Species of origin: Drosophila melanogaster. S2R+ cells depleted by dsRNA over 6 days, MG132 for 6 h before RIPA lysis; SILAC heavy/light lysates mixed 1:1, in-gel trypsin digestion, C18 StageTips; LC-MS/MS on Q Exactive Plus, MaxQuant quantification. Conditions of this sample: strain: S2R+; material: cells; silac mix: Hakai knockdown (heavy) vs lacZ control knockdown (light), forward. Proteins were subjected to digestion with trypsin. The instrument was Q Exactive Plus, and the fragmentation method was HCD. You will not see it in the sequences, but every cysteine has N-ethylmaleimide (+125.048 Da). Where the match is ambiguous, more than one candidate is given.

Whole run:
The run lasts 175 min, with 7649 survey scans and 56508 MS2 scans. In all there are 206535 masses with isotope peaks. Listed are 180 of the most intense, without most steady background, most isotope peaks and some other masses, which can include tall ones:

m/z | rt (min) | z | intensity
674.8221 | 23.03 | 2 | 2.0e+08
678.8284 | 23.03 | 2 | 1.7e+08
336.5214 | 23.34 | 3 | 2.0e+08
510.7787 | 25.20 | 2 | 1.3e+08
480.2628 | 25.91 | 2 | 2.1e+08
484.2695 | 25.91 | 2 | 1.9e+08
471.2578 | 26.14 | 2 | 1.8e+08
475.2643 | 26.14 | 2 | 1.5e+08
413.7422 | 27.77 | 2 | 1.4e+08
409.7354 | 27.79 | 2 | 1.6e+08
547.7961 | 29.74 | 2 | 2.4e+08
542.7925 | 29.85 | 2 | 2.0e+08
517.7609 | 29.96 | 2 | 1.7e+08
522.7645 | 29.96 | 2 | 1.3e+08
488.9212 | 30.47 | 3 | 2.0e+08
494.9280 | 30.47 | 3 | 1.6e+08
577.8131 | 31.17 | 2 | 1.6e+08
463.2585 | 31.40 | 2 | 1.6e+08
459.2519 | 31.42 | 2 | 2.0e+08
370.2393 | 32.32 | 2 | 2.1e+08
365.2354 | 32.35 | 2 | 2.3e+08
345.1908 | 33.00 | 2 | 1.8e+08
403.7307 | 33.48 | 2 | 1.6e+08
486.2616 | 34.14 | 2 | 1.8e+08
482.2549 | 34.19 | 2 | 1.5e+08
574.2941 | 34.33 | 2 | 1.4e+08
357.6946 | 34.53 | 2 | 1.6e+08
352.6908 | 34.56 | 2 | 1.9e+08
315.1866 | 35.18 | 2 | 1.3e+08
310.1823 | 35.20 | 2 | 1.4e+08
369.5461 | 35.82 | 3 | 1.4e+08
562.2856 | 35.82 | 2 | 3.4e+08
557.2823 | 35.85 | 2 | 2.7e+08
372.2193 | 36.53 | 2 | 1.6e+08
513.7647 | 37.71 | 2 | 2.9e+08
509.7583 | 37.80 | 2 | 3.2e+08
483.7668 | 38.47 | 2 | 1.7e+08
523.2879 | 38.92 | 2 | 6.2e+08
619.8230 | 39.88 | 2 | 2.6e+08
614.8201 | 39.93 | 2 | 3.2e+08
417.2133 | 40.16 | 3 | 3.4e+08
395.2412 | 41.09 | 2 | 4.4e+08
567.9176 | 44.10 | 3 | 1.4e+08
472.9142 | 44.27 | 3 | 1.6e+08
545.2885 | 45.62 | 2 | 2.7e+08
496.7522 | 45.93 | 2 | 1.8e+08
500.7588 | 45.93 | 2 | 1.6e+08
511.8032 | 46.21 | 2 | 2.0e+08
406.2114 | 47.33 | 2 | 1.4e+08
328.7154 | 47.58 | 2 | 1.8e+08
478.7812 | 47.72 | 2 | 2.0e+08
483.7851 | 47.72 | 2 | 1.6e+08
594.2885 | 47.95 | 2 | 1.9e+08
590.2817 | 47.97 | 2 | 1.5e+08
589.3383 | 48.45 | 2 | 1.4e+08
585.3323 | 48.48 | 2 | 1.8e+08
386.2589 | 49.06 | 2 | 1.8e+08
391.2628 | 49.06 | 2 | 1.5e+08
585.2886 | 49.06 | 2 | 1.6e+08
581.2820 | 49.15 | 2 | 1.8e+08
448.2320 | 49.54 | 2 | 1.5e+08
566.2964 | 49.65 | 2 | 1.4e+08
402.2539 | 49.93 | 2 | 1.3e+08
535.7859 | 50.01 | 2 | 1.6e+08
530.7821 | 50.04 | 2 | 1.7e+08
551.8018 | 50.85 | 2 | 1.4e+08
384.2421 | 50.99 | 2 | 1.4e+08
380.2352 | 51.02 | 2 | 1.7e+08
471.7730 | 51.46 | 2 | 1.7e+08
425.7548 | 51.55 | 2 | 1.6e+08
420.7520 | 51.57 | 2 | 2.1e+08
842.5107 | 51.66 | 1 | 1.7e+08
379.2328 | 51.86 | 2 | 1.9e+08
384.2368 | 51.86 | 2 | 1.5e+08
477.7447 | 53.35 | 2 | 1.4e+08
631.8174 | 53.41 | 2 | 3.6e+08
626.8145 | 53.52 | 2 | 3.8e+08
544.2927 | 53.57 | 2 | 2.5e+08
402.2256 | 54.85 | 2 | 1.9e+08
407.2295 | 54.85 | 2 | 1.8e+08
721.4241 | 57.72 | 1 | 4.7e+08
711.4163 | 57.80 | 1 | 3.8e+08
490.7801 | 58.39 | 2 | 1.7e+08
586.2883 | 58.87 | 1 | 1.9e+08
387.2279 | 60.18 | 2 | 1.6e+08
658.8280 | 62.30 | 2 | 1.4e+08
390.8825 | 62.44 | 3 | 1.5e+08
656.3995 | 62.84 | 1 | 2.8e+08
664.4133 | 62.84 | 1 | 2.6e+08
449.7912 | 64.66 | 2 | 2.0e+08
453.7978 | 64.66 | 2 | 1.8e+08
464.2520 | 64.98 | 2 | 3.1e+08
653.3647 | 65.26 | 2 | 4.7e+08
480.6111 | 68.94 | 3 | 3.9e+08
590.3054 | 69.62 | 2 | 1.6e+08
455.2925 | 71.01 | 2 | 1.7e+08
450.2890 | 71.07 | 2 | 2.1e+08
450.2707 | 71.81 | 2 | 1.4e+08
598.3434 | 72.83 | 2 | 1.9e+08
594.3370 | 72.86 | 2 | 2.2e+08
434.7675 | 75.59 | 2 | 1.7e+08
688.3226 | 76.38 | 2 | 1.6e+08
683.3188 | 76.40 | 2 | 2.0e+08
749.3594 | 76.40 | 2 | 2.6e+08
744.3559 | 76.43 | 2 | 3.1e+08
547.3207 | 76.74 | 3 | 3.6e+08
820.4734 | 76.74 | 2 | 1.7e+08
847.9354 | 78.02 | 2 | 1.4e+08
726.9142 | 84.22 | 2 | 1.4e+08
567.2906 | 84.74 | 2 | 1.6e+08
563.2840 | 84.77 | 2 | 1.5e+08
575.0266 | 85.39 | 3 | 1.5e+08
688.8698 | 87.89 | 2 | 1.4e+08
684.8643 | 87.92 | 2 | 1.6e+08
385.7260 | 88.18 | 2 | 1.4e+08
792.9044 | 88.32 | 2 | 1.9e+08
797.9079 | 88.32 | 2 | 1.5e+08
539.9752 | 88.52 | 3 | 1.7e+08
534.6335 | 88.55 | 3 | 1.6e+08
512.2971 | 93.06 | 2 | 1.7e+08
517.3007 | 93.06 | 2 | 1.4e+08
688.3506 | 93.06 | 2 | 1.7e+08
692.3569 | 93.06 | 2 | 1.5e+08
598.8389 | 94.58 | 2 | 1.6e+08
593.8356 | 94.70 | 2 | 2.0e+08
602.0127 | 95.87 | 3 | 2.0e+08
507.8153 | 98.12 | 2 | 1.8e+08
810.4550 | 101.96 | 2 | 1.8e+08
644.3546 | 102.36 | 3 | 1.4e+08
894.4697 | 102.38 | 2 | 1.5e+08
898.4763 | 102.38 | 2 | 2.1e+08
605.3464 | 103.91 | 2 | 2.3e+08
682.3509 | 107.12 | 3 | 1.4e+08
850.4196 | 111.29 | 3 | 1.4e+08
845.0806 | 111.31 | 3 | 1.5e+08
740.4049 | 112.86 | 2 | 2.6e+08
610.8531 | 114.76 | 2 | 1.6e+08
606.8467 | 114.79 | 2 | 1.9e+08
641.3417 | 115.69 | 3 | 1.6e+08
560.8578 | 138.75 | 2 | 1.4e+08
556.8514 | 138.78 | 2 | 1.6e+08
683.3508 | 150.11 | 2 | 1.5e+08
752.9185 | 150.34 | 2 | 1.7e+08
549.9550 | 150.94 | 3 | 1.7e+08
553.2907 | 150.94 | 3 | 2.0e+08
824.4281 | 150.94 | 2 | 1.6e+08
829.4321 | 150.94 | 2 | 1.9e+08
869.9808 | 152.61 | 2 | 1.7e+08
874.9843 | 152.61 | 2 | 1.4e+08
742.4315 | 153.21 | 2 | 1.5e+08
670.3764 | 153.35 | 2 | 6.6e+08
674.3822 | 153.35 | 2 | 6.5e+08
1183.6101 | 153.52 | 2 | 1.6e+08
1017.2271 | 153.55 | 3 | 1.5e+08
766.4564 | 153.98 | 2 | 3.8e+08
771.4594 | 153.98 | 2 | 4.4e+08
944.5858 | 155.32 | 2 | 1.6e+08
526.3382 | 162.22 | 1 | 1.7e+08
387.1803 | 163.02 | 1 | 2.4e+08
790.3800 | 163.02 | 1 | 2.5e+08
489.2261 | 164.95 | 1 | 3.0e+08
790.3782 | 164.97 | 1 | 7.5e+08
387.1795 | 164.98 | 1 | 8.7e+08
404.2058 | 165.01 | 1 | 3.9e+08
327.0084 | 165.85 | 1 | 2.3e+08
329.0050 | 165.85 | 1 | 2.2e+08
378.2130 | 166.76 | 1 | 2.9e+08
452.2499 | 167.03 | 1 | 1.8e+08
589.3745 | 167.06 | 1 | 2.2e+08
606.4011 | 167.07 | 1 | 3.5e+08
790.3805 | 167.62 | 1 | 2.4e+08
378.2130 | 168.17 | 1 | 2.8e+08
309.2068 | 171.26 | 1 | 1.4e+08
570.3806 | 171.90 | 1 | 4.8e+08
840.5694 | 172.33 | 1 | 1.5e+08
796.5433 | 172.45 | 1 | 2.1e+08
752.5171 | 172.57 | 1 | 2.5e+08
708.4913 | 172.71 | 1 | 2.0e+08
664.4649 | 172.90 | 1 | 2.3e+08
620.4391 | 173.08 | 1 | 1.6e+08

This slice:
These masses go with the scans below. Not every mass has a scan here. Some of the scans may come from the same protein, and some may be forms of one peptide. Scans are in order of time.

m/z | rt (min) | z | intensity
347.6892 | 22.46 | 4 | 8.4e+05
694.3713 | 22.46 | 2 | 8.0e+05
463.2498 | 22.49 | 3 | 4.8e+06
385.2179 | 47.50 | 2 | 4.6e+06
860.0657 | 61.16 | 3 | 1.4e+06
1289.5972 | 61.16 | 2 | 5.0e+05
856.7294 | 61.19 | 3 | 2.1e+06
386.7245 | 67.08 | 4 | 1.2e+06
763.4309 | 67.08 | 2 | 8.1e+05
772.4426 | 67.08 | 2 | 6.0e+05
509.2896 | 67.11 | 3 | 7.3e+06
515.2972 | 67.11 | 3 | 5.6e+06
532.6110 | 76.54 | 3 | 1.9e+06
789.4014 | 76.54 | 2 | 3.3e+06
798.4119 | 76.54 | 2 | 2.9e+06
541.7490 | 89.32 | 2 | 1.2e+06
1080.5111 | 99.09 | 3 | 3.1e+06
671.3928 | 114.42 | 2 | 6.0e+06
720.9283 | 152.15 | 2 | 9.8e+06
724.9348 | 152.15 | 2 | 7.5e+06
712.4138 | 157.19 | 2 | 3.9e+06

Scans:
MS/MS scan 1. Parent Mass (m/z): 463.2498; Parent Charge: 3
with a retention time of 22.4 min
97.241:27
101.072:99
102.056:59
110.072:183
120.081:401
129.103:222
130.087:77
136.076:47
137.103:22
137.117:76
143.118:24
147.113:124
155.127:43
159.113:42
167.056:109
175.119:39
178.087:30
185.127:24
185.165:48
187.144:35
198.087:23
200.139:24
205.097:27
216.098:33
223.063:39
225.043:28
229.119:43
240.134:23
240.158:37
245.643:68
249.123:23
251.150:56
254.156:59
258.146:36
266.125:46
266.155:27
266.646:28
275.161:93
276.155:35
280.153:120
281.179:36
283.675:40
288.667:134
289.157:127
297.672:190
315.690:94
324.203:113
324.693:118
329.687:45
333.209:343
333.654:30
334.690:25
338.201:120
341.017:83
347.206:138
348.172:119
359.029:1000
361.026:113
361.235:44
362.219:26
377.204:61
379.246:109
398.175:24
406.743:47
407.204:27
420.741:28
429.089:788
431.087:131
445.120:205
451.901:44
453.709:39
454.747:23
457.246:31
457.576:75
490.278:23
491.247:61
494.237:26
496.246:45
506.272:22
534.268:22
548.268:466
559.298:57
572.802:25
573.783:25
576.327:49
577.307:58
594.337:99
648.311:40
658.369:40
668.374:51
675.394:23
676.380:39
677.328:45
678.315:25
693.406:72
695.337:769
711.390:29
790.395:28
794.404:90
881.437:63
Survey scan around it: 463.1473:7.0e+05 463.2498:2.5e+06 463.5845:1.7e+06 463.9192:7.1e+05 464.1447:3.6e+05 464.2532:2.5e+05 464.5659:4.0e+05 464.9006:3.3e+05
Call: KLHQSVFGNTEK (confidence 0.99)
From: LD42724p (Pi3K21B, O18683)
Ion assignments: immonium Q = 101.072, immonium E = 102.056, immonium H = 110.072, immonium F = 120.081, y1-H2O = 129.103, y1-NH3 = 130.087, y1 = 147.113, internal-QS-H2O = 198.087, internal-FG = 205.097, internal-QS = 216.098, b4-NH3²⁺ = 245.643, internal-LH = 251.150, b4²⁺ = 254.156, y2-H2O = 258.146, y5-NH3²⁺ = 266.125, y2 = 276.155, b5-H2O²⁺ = 288.667, b5-NH3²⁺ = 289.157, b5²⁺ = 297.672, b6-H2O²⁺ = 338.201, b6²⁺ = 347.206, y6²⁺ = 348.172, b3-H2O = 361.235, b3-NH3 = 362.219, y3 = 377.204, b3 = 379.246, b7²⁺ = 420.741, precursor-H2O³⁺ = 457.246, precursor-NH3³⁺ = 457.576, b4-NH3 = 490.278, y4 = 491.247, y9-H2O²⁺ = 496.246, b9²⁺ = 506.272, y5 = 548.268, y10²⁺ = 573.783, b5-H2O = 576.327, b5-NH3 = 577.307, b5 = 594.337, b6-H2O = 675.394, b6-NH3 = 676.380, y6-H2O = 677.328, y6-NH3 = 678.315, b6 = 693.406, y6 = 695.337, y7 = 794.404, y8 = 881.437

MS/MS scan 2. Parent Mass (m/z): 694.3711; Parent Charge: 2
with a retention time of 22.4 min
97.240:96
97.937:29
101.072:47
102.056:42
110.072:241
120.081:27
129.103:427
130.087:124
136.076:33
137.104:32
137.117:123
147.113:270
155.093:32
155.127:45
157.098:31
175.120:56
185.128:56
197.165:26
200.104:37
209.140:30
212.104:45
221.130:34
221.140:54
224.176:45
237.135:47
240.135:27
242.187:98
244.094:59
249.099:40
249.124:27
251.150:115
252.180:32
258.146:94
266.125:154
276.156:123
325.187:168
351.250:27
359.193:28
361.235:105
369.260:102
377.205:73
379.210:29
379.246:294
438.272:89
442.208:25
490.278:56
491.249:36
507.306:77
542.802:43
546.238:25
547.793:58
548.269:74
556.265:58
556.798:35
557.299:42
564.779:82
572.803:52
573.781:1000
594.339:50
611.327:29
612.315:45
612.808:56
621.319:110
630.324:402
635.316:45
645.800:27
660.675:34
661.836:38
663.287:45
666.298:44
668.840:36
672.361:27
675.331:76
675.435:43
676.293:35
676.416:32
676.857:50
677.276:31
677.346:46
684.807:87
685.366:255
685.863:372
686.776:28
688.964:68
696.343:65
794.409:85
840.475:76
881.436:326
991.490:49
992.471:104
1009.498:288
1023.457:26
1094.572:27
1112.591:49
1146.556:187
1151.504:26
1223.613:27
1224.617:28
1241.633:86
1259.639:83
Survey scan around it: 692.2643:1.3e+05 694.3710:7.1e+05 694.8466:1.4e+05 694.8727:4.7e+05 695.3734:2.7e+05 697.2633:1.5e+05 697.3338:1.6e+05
Same neutral mass as scan 1, in a different charge state and at about the same time. Recurring here: scan 1's y1, y2, y3, y4, y5, y7, y8 and y10²⁺.
Call: KLHQSVFGNTEK (confidence 0.99)
From: LD42724p (Pi3K21B, O18683)
Ion assignments: immonium Q = 101.072, immonium E = 102.056, immonium H = 110.072, immonium F = 120.081, y1-H2O = 129.103, y1-NH3 = 130.087, y1 = 147.113, b2-H2O = 224.176, b2 = 242.187, internal-LH = 251.150, y2-H2O = 258.146, internal-HQ = 266.125, y2 = 276.156, a3 = 351.250, y3-H2O = 359.193, b3-H2O = 361.235, y3 = 377.205, internal-LHQ = 379.210, b3 = 379.246, b4-NH3 = 490.278, y4 = 491.249, b4 = 507.306, b10-H2O²⁺ = 547.793, y5 = 548.269, b10²⁺ = 556.798, b10²⁺ M+1 = 557.299, y10-H2O²⁺ = 564.779, y10²⁺ = 573.781, b5 = 594.339, b11-H2O²⁺ = 612.315, b11-NH3²⁺ = 612.808, b11²⁺ = 621.319, y11²⁺ = 630.324, precursor-H2O²⁺ = 685.366, precursor-NH3²⁺ = 685.863, y7 = 794.409, b7 = 840.475, y8 = 881.436, y9-H2O = 991.490, y9-NH3 = 992.471, y9 = 1009.498, b10-H2O = 1094.572, b10 = 1112.591, y10 = 1146.556, b11-H2O = 1223.613, b11-H2O M+1 = 1224.617, b11 = 1241.633, y11 = 1259.639

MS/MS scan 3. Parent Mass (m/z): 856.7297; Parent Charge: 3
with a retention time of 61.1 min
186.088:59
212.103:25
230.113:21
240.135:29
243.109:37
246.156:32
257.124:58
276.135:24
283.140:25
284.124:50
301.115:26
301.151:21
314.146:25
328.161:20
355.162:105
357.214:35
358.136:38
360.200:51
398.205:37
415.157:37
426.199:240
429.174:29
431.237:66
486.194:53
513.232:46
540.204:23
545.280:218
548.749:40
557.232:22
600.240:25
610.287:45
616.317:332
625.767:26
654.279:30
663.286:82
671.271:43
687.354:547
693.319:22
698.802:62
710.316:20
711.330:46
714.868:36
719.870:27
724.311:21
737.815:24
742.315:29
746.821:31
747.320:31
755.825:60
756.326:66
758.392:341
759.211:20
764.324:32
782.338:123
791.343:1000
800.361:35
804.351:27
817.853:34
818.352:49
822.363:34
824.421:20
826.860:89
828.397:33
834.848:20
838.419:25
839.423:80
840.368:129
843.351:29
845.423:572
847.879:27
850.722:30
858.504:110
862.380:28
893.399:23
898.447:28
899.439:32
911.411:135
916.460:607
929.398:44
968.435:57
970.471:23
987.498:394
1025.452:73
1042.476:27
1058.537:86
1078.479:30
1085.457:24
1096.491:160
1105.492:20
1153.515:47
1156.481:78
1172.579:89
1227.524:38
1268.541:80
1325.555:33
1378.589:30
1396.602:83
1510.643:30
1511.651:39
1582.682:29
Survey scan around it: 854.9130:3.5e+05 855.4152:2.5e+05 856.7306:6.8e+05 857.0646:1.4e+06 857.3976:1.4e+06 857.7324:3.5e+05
Call: APADAPSTEAGGAGDGANAAASAAANANAR (confidence 0.70); alternatively PAADAPSTEAGGAGDGANAAASAAANANAR (confidence 0.30)
From: LD42724p (Pi3K21B, O18683), if the peptide is right
Ion assignments (top candidate): internal-AN = 186.088, internal-AAS-H2O = 212.103, internal-AAS = 230.113, b3 = 240.135, internal-GAN = 243.109, y2 = 246.156, internal-ANA = 257.124, internal-PAD = 284.124, internal-GAGD = 301.115, internal-AAAS = 301.151, internal-GANA = 314.146, internal-ANAA = 328.161, b4 = 355.162, internal-DGAN = 358.136, y3 = 360.200, a5 = 398.205, b5 = 426.199, y4 = 431.237, y5 = 545.280, b7 = 610.287, y6 = 616.317, y7 = 687.354, b8-H2O = 693.319, b8 = 711.330, y8 = 758.392, b9-H2O = 822.363, y9-NH3 = 828.397, b9 = 840.368, y9 = 845.423, precursor-H2O³⁺ = 850.722, b10-H2O = 893.399, y10-H2O = 898.447, y10-NH3 = 899.439, b10 = 911.411, y10 = 916.460, b11 = 968.435, y11-NH3 = 970.471, y11 = 987.498, b12 = 1025.452, y12 = 1058.537, b13-H2O = 1078.479, b13 = 1096.491, b14 = 1153.515, y13 = 1172.579, b15 = 1268.541, b16 = 1325.555, b17-H2O = 1378.589, b17 = 1396.602, b18 = 1510.643, b18 M+1 = 1511.651

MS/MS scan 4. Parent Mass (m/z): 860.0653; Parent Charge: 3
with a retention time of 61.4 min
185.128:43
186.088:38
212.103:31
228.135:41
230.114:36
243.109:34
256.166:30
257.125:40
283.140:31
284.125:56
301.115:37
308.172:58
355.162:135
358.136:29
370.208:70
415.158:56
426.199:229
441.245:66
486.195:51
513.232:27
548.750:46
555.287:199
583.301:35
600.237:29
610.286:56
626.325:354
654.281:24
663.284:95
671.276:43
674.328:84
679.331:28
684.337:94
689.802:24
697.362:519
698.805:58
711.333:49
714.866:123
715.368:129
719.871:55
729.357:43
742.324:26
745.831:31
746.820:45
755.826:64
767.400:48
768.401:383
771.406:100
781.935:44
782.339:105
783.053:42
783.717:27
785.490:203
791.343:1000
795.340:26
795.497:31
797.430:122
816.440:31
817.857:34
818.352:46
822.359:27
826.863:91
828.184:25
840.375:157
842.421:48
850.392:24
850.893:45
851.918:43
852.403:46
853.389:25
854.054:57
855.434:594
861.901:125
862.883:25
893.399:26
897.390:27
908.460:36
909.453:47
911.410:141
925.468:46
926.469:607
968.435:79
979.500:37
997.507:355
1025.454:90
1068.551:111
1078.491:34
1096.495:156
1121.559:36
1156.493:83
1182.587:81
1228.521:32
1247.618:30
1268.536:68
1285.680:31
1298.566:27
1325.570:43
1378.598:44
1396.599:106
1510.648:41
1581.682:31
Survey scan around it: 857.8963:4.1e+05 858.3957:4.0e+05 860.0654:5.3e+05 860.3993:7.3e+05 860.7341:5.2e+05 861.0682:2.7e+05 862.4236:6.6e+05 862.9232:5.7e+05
Call: APADAPSTEAGGAGDGANAAASAAANANAR[+10.0083] (confidence 0.85); alternatively PAADAPSTEAGGAGDGANAAASAAANANAR[+10.0083] (confidence 0.15)
From: LD42724p (Pi3K21B, O18683)
Ion assignments (top candidate): y1 = 185.128, internal-AN = 186.088, internal-AAS-H2O = 212.103, internal-AAS = 230.114, internal-GAN = 243.109, y2 = 256.166, internal-ANA = 257.125, internal-PAD = 284.125, internal-GAGD = 301.115, b4 = 355.162, internal-DGAN = 358.136, y3 = 370.208, b5 = 426.199, y4 = 441.245, y5 = 555.287, b7 = 610.286, y6 = 626.325, y7 = 697.362, b8 = 711.333, y8 = 768.401, b9-H2O = 822.359, b9 = 840.375, precursor-H2O³⁺ = 854.054, y9 = 855.434, b10-H2O = 893.399, y10-H2O = 908.460, b10 = 911.410, y10 = 926.469, b11 = 968.435, y11-H2O = 979.500, y11 = 997.507, b12 = 1025.454, y12 = 1068.551, b13-H2O = 1078.491, b13 = 1096.495, y13 = 1182.587, b15 = 1268.536, b16 = 1325.570, b17-H2O = 1378.598, b17 = 1396.599, b18 = 1510.648, b19 = 1581.682

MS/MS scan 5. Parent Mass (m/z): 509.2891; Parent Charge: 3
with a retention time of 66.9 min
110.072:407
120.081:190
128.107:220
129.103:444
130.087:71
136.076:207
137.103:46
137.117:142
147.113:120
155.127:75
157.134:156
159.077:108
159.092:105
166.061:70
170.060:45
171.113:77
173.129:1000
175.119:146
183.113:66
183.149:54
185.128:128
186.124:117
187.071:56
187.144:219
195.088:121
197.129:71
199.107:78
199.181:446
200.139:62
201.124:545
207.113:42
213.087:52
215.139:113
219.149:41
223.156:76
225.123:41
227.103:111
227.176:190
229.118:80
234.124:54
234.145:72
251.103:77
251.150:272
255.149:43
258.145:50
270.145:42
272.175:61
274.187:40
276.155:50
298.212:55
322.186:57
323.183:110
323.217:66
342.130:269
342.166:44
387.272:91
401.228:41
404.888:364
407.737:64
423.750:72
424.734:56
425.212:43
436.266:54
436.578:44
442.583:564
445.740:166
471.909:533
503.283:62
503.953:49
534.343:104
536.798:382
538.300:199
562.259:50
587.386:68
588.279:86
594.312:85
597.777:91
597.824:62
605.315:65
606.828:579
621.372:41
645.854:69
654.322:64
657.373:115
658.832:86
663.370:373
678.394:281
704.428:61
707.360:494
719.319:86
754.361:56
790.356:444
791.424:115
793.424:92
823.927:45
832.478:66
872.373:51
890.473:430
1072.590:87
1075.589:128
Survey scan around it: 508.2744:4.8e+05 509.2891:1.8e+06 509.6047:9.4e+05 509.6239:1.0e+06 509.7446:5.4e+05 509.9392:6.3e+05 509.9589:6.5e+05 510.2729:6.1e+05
Call: SILHGKPDGSFLVR (confidence 0.99)
From: LD42724p (Pi3K21B, O18683)
Ion assignments: immonium H = 110.072, immonium F = 120.081, a2 = 173.129, y1 = 175.119, b2-H2O = 183.113, b2 = 201.124, y2 = 274.187, internal-HGK = 323.183, y3 = 387.272, y11³⁺ = 404.888, b8²⁺ = 424.734, internal-LHGK = 436.266, y12³⁺ = 442.583, y8²⁺ = 445.740, precursor-H2O³⁺ = 503.283, y4 = 534.343, y10²⁺ = 538.300, y11-H2O²⁺ = 597.824, y11²⁺ = 606.828, y5 = 621.372, y12²⁺ = 663.370, y6 = 678.394, y7 = 793.424, y8 = 890.473, y10 = 1075.589
Probable co-eluting peptide: IIAMYYSR, 2+, precursor 508.77. Ions: b2 = 227.176, b3 = 298.212, y3 = 425.212, y4 = 588.279, y5 = 719.319, y6 = 790.356

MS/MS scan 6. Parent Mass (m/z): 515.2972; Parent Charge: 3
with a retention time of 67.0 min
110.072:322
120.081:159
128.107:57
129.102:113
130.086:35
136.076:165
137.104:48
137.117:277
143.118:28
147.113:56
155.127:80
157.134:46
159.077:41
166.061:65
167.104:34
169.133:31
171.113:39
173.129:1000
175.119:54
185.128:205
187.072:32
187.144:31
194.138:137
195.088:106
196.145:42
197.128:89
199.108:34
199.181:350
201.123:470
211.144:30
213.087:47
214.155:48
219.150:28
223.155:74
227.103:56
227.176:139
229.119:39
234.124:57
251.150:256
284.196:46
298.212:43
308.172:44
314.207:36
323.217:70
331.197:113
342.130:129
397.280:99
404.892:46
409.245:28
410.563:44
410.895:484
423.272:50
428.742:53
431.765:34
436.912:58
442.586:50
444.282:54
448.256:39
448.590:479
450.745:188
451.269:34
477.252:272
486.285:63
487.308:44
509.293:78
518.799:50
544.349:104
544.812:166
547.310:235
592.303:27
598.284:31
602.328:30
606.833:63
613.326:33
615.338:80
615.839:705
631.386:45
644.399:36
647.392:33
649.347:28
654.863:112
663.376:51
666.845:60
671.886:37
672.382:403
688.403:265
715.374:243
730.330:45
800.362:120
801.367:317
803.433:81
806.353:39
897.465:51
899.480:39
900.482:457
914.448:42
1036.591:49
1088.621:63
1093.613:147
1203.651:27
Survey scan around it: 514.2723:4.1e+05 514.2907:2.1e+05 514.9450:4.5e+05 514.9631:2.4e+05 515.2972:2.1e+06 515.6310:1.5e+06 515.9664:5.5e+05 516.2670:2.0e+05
Relative to scan 5, the neutral mass is about 18.02 Da heavier. The peaks in common include scan 5's b2. Shifted by that mass, divided by the ion's charge: scan 5's y10 to 1093.613, y10²⁺ to 547.310, y11²⁺ to 615.839, y11³⁺ to 410.895, y12²⁺ to 672.382.
Call: SILHGK[+8.0142]PDGSFLVR[+10.0083] (confidence 0.99)
From: LD42724p (Pi3K21B, O18683)
Ion assignments: immonium H = 110.072, immonium F = 120.081, a2 = 173.129, y1 = 185.128, internal-GK[+8.0142] = 194.138, internal-HG = 195.088, internal-IL-CO = 199.181, b2 = 201.123, internal-PD = 213.087, internal-LH-CO = 223.155, internal-IL = 227.176, internal-LH = 251.150, y2 = 284.196, internal-LHG = 308.172, b3 = 314.207, internal-HGK[+8.0142] = 331.197, y3 = 397.280, y11³⁺ = 410.895, a4 = 423.272, b8²⁺ = 428.742, internal-LHGK[+8.0142] = 444.282, y12³⁺ = 448.590, y8²⁺ = 450.745, b4 = 451.269, y13³⁺ = 486.285, precursor-H2O³⁺ = 509.293, y9²⁺ = 518.799, y4 = 544.349, y10²⁺ = 547.310, y11-H2O²⁺ = 606.833, y11²⁺ = 615.839, y5 = 631.386, b6 = 644.399, y12-H2O²⁺ = 663.376, y12²⁺ = 672.382, y6 = 688.403, y7 = 803.433, y8 = 900.482, y9 = 1036.591, y10 = 1093.613

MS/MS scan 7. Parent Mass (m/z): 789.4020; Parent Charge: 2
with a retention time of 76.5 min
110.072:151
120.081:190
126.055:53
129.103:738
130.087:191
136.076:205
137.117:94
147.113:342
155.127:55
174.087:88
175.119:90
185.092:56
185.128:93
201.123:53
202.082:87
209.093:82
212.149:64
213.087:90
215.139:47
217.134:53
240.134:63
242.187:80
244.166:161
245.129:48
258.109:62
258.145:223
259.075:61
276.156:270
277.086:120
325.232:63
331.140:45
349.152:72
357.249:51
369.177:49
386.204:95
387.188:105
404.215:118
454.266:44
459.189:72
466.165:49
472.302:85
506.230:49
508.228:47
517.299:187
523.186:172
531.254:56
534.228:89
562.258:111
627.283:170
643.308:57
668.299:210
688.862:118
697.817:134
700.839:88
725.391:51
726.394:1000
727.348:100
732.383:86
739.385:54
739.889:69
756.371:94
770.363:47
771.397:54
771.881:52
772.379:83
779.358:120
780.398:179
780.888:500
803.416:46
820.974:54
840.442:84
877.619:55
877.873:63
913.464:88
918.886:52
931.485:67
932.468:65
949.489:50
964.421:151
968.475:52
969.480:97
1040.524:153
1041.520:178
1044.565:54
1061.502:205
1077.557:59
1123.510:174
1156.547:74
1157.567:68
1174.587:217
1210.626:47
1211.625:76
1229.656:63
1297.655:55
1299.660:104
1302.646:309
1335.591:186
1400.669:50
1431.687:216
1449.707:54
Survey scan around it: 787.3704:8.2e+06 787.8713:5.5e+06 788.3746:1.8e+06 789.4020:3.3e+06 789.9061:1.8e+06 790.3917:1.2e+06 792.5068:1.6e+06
Call: NSFNAIREELQEK (confidence 0.99)
From: LD42724p (Pi3K21B, O18683)
Ion assignments: immonium F = 120.081, y1-H2O = 129.103, y1-NH3 = 130.087, y1 = 147.113, a2 = 174.087, b2 = 202.082, y2-H2O = 258.145, y2 = 276.156, b3-H2O = 331.140, b3 = 349.152, y3-H2O = 386.204, y3-NH3 = 387.188, y3 = 404.215, y4 = 517.299, b9²⁺ = 531.254, b5 = 534.228, b11-NH3²⁺ = 643.308, y11²⁺ = 688.862, y12²⁺ = 732.383, precursor-H2O²⁺ = 780.398, precursor-NH3²⁺ = 780.888, b7 = 803.416, y7 = 931.485, b8 = 932.468, y8 = 1044.565, b9 = 1061.502, b10-NH3 = 1157.567, b10 = 1174.587, y10 = 1229.656, b11 = 1302.646, b12 = 1431.687

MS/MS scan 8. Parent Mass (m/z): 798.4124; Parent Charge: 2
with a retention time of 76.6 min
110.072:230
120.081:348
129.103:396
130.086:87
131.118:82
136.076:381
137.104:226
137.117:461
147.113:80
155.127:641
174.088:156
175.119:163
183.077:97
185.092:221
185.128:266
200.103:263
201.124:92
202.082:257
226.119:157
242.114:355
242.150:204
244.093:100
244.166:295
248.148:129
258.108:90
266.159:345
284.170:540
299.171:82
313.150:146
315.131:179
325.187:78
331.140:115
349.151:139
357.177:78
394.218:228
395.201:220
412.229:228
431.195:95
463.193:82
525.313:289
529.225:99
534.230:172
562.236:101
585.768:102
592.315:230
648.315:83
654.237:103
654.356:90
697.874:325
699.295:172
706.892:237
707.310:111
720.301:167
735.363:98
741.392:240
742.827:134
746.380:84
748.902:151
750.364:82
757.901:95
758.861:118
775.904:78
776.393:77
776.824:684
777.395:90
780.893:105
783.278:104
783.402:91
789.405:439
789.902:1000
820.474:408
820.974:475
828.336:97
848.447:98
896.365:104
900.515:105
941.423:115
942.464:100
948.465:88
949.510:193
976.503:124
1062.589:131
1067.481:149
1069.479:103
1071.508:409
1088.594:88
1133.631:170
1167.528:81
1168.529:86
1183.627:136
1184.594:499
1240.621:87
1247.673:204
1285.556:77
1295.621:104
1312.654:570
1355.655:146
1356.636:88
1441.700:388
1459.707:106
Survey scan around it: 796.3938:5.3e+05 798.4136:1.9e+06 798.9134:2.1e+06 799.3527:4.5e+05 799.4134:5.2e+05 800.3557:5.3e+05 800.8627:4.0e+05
Compared with scan 7, this peptide measures about 18.02 Da heavier. The peaks in common include that scan's b2, b3 and b5. Moved by the same mass, divided by the ion's charge: that scan's y7 to 949.510, y8 to 1062.589, y10 to 1247.673, y11²⁺ to 697.874, y12²⁺ to 741.392.
Call: NSFNAIR[+10.0083]EELQEK[+8.0142] (confidence 0.99)
From: LD42724p (Pi3K21B, O18683)
Ion assignments: immonium F = 120.081, y1-H2O = 137.117, y1 = 155.127, a2 = 174.088, internal-AI = 185.128, b2 = 202.082, internal-LQ = 242.150, internal-QE = 258.108, y2-H2O = 266.159, y2 = 284.170, internal-NAI = 299.171, b3-H2O = 331.140, b3 = 349.151, y3-H2O = 394.218, y3-NH3 = 395.201, y3 = 412.229, b4 = 463.193, y4 = 525.313, b5 = 534.230, b11-NH3²⁺ = 648.315, y5 = 654.356, y11²⁺ = 697.874, y12²⁺ = 741.392, y6 = 783.402, precursor-H2O²⁺ = 789.405, precursor-NH3²⁺ = 789.902, b8 = 942.464, y7 = 949.510, y8 = 1062.589, b9 = 1071.508, y9 = 1133.631, b10 = 1184.594, y10 = 1247.673, b11-NH3 = 1295.621, b11 = 1312.654, b12 = 1441.700

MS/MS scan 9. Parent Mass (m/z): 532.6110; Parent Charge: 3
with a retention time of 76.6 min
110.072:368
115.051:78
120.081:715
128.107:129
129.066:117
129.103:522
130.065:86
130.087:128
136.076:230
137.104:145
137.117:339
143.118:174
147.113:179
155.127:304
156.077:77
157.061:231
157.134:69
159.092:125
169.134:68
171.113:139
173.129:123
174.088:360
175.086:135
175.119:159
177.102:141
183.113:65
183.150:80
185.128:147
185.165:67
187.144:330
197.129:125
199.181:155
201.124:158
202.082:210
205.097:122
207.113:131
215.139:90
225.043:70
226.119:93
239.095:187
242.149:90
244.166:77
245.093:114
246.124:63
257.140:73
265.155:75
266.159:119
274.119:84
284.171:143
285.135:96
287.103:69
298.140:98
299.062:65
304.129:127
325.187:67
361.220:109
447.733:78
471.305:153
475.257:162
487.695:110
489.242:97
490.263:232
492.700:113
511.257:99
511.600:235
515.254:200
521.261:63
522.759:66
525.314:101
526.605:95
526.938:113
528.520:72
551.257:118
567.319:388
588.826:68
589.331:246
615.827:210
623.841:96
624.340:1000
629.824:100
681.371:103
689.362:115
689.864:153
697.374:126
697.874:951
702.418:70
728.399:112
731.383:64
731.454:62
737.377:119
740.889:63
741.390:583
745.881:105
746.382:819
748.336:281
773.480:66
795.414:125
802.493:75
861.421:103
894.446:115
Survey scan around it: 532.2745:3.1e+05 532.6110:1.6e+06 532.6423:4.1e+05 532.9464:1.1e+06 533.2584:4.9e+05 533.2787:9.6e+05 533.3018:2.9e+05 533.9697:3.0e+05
Same neutral mass as scan 8, at another charge and at about the same time. The peaks in common include that scan's b2, y1, y2, y4, y11²⁺ and y12²⁺.
Call: NSFNAIR[+10.0083]EELQEK[+8.0142] (confidence 0.99)
From: LD42724p (Pi3K21B, O18683)
Ion assignments: immonium F = 120.081, y1-H2O = 137.117, y1 = 155.127, a2 = 174.088, b2 = 202.082, y2-H2O = 266.159, y2 = 284.171, y7²⁺ = 475.257, y4 = 525.314, precursor-H2O³⁺ = 526.605, precursor-NH3³⁺ = 526.938, y9²⁺ = 567.319, y10-NH3²⁺ = 615.827, y10²⁺ = 624.340, y11-NH3²⁺ = 689.362, y11-NH3²⁺ M+1 = 689.864, y11²⁺ = 697.874, y12²⁺ = 741.390, b7-H2O = 795.414

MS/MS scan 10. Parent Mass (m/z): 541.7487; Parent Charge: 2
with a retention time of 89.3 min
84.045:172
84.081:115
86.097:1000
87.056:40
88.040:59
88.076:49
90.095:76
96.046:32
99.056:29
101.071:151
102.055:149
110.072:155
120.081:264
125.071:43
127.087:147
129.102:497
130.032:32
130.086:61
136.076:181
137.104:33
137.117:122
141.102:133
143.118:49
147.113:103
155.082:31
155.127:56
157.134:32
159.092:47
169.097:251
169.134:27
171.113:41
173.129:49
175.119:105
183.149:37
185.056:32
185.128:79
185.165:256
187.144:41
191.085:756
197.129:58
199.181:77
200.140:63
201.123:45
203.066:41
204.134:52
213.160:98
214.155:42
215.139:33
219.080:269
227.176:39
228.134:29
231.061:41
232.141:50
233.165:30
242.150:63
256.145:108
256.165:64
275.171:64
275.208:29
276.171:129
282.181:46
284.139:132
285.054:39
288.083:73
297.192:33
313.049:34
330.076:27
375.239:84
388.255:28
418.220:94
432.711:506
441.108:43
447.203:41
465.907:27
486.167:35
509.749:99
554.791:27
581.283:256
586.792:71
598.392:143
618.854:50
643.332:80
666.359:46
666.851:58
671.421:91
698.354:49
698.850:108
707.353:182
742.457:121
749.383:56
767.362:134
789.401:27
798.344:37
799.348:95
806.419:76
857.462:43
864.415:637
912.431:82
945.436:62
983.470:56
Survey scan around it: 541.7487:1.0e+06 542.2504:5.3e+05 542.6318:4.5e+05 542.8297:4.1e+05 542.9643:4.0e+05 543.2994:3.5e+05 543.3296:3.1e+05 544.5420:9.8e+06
Call: M[+15.9949]APWYWGR (confidence 0.99)
From: LD42724p (Pi3K21B, O18683)
Ion assignments: immonium Y = 136.076, b2-CH4SO = 155.082, immonium W = 159.092, y1 = 175.119, a2 = 191.085, b2 = 219.080, y2 = 232.141, y3 = 418.220, y6²⁺ = 432.711, internal-PWY = 447.203, precursor-CH4SO²⁺ = 509.749, y4 = 581.283, y5 = 767.362, y6 = 864.415

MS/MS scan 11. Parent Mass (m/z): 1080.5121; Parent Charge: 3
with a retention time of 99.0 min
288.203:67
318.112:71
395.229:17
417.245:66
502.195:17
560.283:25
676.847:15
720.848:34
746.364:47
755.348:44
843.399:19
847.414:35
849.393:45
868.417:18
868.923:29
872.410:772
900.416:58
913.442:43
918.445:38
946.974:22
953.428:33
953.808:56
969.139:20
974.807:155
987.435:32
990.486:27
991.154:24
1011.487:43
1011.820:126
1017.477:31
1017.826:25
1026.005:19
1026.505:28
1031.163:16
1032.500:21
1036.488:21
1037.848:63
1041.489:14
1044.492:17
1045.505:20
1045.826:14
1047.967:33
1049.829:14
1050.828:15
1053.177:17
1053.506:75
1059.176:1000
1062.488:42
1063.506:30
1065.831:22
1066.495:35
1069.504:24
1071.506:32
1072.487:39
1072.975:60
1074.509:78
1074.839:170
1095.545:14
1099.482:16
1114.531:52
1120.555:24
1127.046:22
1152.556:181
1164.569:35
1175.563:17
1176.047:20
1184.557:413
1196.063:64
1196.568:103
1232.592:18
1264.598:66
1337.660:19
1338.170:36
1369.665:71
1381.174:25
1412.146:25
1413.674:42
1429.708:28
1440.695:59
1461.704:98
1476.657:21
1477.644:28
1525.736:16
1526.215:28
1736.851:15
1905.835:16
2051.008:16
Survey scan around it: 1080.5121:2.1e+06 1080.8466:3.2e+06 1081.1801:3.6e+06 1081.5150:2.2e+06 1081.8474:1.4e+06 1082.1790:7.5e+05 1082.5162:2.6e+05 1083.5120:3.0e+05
Call: [+42.0106]-M[+15.9949]QPSPLHYSTM[+15.9949]RPQAPGSLVDPNEDELR (confidence 0.99)
From: LD42724p (Pi3K21B, O18683)
Ion assignments: y2 = 288.203, b2 = 318.112, internal-PSPL = 395.229, y3 = 417.245, b4 = 502.195, y13²⁺ = 720.848, b7 = 849.393, y16²⁺ = 868.923, y7 = 872.410, b15²⁺ = 900.416, y17²⁺ = 946.974, y26³⁺ = 974.807, y8 = 987.435, y18-H2O²⁺ = 1011.487, precursor-CH4SO³⁺ = 1059.176, precursor-H2O³⁺ = 1074.509, precursor-NH3³⁺ = 1074.839, b9 = 1099.482, y20²⁺ = 1114.531, b20²⁺ = 1127.046, b21-H2O²⁺ = 1175.563, b21-NH3²⁺ = 1176.047, b21²⁺ = 1184.557, y21²⁺ = 1196.063, y21²⁺ M+1 = 1196.568, y22-CH4SO²⁺ = 1232.592, y22²⁺ = 1264.598, y24-CH4SO²⁺ = 1337.660, y24-CH4SO²⁺ M+1 = 1338.170, y24²⁺ = 1369.665, b25²⁺ = 1412.146, y26-CH4SO²⁺ = 1429.708, y13 = 1440.695, y26²⁺ = 1461.704, b26²⁺ = 1476.657, y27²⁺ = 1525.736, y16 = 1736.851

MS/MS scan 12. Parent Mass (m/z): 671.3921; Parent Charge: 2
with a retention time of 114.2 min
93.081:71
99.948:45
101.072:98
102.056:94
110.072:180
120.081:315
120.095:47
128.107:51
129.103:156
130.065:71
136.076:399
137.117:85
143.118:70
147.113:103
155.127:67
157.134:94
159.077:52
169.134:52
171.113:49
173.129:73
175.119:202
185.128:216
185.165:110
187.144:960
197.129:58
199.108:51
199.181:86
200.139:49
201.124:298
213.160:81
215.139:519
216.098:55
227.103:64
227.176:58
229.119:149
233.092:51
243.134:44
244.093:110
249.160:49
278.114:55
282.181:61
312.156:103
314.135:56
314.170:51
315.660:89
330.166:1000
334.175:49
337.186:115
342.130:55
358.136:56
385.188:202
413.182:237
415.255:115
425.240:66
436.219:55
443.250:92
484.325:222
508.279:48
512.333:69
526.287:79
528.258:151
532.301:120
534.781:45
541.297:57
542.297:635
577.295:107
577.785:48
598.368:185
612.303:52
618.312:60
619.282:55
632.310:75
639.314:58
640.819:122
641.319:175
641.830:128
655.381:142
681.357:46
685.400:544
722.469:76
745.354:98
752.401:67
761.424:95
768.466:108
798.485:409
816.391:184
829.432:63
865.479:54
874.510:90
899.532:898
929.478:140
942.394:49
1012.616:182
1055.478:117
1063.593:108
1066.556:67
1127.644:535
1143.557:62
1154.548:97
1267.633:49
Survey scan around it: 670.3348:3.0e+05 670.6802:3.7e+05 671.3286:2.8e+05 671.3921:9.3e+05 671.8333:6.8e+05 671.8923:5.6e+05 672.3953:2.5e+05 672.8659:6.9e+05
Call: TLDITLSNPIVR (confidence 0.99)
From: LD42724p (Pi3K21B, O18683)
Ion assignments: internal-LS-CO = 173.129, y1 = 175.119, internal-IV-CO = 185.165, a2 = 187.144, b2-H2O = 197.129, internal-LS = 201.124, internal-IV = 213.160, b2 = 215.139, internal-LD = 229.119, b3-H2O = 312.156, b3 = 330.166, a4 = 415.255, b4-H2O = 425.240, b4 = 443.250, y4 = 484.325, b5-H2O = 526.287, y5 = 598.368, y6 = 685.400, y7 = 798.485, y8 = 899.532, y9 = 1012.616, y10 = 1127.644

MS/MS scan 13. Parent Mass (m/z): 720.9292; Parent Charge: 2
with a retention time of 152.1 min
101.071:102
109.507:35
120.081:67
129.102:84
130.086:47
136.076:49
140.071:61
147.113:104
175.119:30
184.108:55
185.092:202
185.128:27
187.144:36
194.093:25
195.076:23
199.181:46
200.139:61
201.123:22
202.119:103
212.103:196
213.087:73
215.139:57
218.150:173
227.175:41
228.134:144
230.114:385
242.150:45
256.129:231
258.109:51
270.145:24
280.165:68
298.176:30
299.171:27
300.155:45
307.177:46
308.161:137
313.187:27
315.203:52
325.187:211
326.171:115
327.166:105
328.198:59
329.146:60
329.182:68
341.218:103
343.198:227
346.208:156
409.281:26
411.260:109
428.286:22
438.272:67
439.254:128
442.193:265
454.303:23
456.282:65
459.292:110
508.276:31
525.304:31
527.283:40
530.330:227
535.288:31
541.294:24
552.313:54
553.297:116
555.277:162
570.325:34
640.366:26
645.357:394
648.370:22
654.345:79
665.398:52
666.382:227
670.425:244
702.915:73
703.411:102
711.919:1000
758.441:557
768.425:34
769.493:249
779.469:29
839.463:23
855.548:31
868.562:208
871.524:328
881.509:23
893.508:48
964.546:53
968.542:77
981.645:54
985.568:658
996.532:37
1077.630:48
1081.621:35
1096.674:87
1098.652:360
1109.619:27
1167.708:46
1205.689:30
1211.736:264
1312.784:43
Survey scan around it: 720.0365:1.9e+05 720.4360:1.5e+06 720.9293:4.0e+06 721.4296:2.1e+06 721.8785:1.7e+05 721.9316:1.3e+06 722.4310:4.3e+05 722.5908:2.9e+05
Call: QTLLNLLDALQAK (confidence 0.99)
From: LD42724p (Pi3K21B, O18683)
Ion assignments: a1 = 101.071, y1-H2O = 129.102, y1-NH3 = 130.086, y1 = 147.113, internal-AL = 185.128, internal-TL-CO = 187.144, internal-LL-CO = 199.181, y2-H2O = 200.139, y2-NH3 = 201.123, a2 = 202.119, b2-H2O = 212.103, b2-NH3 = 213.087, internal-TL = 215.139, y2 = 218.150, internal-LL = 227.175, internal-LN = 228.134, b2 = 230.114, internal-LQ = 242.150, internal-LDA = 300.155, internal-ALQ = 313.187, a3 = 315.203, b3-H2O = 325.187, b3-NH3 = 326.171, y3-H2O = 328.198, y3-NH3 = 329.182, internal-LLN = 341.218, b3 = 343.198, y3 = 346.208, a4 = 428.286, b4-H2O = 438.272, b4-NH3 = 439.254, internal-LLNL = 454.303, b4 = 456.282, y4 = 459.292, y5 = 530.330, b5-H2O = 552.313, b5-NH3 = 553.297, b5 = 570.325, y6 = 645.357, b6-H2O = 665.398, b6-NH3 = 666.382, precursor-H2O²⁺ = 711.919, y7 = 758.441, b7-NH3 = 779.469, y8 = 871.524, b8-H2O = 893.508, b9-H2O = 964.546, y9-NH3 = 968.542, y9 = 985.568, b10-H2O = 1077.630, y10-NH3 = 1081.621, y10 = 1098.652, b11-H2O = 1205.689, y11 = 1211.736, y12 = 1312.784

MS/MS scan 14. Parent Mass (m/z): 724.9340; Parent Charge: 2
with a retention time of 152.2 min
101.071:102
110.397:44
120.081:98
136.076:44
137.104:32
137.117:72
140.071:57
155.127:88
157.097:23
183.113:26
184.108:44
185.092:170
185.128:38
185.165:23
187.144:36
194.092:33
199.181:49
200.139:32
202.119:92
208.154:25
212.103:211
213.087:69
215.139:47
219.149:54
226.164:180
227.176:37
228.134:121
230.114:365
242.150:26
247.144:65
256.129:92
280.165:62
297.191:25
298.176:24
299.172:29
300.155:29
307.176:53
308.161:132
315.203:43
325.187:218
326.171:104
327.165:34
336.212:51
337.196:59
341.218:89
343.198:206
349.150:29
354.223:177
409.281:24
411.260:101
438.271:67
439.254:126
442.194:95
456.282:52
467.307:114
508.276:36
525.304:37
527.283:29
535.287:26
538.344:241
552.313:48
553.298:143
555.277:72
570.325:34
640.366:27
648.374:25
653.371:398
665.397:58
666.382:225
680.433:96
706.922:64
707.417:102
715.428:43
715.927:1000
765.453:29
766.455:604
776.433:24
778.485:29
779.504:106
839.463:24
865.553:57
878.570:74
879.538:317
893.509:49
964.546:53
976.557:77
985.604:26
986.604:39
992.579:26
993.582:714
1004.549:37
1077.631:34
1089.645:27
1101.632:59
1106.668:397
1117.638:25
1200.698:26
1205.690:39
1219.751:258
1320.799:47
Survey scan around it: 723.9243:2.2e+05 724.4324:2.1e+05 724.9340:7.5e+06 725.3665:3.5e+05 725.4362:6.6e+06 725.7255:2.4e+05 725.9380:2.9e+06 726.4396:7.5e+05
Compared with scan 13, the neutral mass is about 8.01 Da heavier. Shared peaks include that scan's b2, b3, b4 and b5. Moved by the same mass: scan 13's y1 to 155.127, y2 to 226.164, y3 to 354.223, y4 to 467.307, y5 to 538.344.
Call: QTLLNLLDALQAK[+8.0142] (confidence 0.99)
From: LD42724p (Pi3K21B, O18683)
Ion assignments: a1 = 101.071, y1-H2O = 137.117, y1 = 155.127, internal-AL = 185.128, internal-TL-CO = 187.144, internal-LL-CO = 199.181, internal-LN-CO = 200.139, a2 = 202.119, y2-H2O = 208.154, b2-H2O = 212.103, b2-NH3 = 213.087, internal-TL = 215.139, y2 = 226.164, internal-LL = 227.176, internal-LN = 228.134, b2 = 230.114, internal-LQ = 242.150, internal-LDA = 300.155, a3 = 315.203, b3-H2O = 325.187, b3-NH3 = 326.171, y3-H2O = 336.212, y3-NH3 = 337.196, internal-LLN = 341.218, b3 = 343.198, y3 = 354.223, b4-H2O = 438.271, b4-NH3 = 439.254, b4 = 456.282, y4 = 467.307, y5 = 538.344, b5-H2O = 552.313, b5-NH3 = 553.298, b5 = 570.325, y6 = 653.371, b6-H2O = 665.397, b6-NH3 = 666.382, precursor-H2O²⁺ = 715.927, y7 = 766.455, b7-H2O = 778.485, y8 = 879.538, b8-H2O = 893.509, b9-H2O = 964.546, y9-NH3 = 976.557, y9 = 993.582, b10-H2O = 1077.631, y10-NH3 = 1089.645, y10 = 1106.668, b11-H2O = 1205.690, y11 = 1219.751, y12 = 1320.799

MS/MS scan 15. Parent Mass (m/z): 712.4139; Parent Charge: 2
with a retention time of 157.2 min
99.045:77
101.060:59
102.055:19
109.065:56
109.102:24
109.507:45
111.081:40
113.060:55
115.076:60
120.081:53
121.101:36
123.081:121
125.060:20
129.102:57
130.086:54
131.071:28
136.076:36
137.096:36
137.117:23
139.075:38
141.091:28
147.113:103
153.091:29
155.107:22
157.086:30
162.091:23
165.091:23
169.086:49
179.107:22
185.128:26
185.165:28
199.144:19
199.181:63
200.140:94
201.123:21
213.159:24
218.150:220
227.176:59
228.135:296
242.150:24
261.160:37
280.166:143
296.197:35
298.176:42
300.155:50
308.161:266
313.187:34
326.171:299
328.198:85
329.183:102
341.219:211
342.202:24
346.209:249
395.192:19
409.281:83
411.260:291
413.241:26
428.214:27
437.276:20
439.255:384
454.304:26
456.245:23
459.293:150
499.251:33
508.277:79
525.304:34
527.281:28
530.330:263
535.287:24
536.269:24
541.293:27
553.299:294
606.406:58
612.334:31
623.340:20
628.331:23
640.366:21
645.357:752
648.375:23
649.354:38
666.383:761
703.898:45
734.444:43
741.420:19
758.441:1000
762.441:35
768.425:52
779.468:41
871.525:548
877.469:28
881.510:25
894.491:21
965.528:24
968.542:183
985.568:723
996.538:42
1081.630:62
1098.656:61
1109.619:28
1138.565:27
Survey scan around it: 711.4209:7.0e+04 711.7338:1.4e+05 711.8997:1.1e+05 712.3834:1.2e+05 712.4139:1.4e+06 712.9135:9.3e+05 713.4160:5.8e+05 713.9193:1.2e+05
Compared with scan 13, this peptide measures about 17.03 Da lighter. Recurring here: scan 13's y3, y4, y5, y6, y7, y8, y9 and y10. Moved by the same mass: scan 13's b3 to 326.171, b4 to 439.255, b5 to 553.299.
Call: [-17.0265]-QTLLNLLDALQAK (confidence 0.99)
From: LD42724p (Pi3K21B, O18683)
Ion assignments: y1-H2O = 129.102, y1-NH3 = 130.086, y1 = 147.113, internal-AL = 185.128, internal-LL-CO = 199.181, y2-H2O = 200.140, y2-NH3 = 201.123, y2 = 218.150, internal-LL = 227.176, internal-LN = 228.135, internal-LQ = 242.150, a3 = 298.176, internal-LDA = 300.155, b3-H2O = 308.161, internal-ALQ = 313.187, b3 = 326.171, y3-H2O = 328.198, y3-NH3 = 329.183, internal-LLN = 341.219, internal-LLD = 342.202, y3 = 346.209, a4 = 411.260, internal-LLDA = 413.241, internal-DALQ = 428.214, b4 = 439.255, internal-LLNL = 454.304, internal-NLLD = 456.245, y4 = 459.293, a5 = 525.304, y5 = 530.330, b5-H2O = 535.287, b5-NH3 = 536.269, b5 = 553.299, y6-NH3 = 628.331, y6 = 645.357, b6-H2O = 648.375, b6-NH3 = 649.354, b6 = 666.383, precursor-NH3²⁺ = 703.898, y7-NH3 = 741.420, y7 = 758.441, b7-NH3 = 762.441, b7 = 779.468, y8 = 871.525, b8-NH3 = 877.469, b8 = 894.491, b9 = 965.528, y9-NH3 = 968.542, y9 = 985.568, y10-NH3 = 1081.630, y10 = 1098.656

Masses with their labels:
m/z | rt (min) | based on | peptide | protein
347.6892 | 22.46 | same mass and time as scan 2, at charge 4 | KLHQSVFGNTEK | Pi3K21B
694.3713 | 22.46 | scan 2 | KLHQSVFGNTEK | Pi3K21B
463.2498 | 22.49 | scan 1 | KLHQSVFGNTEK | Pi3K21B
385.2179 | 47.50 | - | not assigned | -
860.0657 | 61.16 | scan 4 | APADAPSTEAGGAGDGANAAASAAANANAR[+10.0083] | Pi3K21B
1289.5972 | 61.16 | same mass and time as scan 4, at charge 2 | APADAPSTEAGGAGDGANAAASAAANANAR[+10.0083] | Pi3K21B
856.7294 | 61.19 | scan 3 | APADAPSTEAGGAGDGANAAASAAANANAR (uncertain) | Pi3K21B, if the peptide is right
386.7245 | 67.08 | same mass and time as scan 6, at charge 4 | SILHGK[+8.0142]PDGSFLVR[+10.0083] | Pi3K21B
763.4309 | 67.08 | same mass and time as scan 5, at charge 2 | SILHGKPDGSFLVR | Pi3K21B
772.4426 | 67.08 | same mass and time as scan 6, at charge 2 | SILHGK[+8.0142]PDGSFLVR[+10.0083] | Pi3K21B
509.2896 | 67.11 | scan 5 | SILHGKPDGSFLVR | Pi3K21B
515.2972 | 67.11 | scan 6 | SILHGK[+8.0142]PDGSFLVR[+10.0083] | Pi3K21B
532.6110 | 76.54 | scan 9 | NSFNAIR[+10.0083]EELQEK[+8.0142] | Pi3K21B
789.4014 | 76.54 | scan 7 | NSFNAIREELQEK | Pi3K21B
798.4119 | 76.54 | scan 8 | NSFNAIR[+10.0083]EELQEK[+8.0142] | Pi3K21B
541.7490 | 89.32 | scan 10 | M[+15.9949]APWYWGR | Pi3K21B
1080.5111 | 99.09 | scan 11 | [+42.0106]-M[+15.9949]QPSPLHYSTM[+15.9949]RPQAPGSLVDPNEDELR | Pi3K21B
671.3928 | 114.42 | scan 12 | TLDITLSNPIVR | Pi3K21B
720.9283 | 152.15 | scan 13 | QTLLNLLDALQAK | Pi3K21B
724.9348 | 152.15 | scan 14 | QTLLNLLDALQAK[+8.0142] | Pi3K21B
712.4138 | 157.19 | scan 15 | [-17.0265]-QTLLNLLDALQAK | Pi3K21B

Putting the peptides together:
- Scans 1, 2, 4, 5, 6, 7, 8, 9, 10, 11, 12, 13, 14 and 15: 8 peptides of LD42724p (Pi3K21B, O18683). These scans cover residues 1-36, 44-57, 117-128, 167-191, 206-235 and 243-255 of its 506 residues. Scan 3 may belong here too.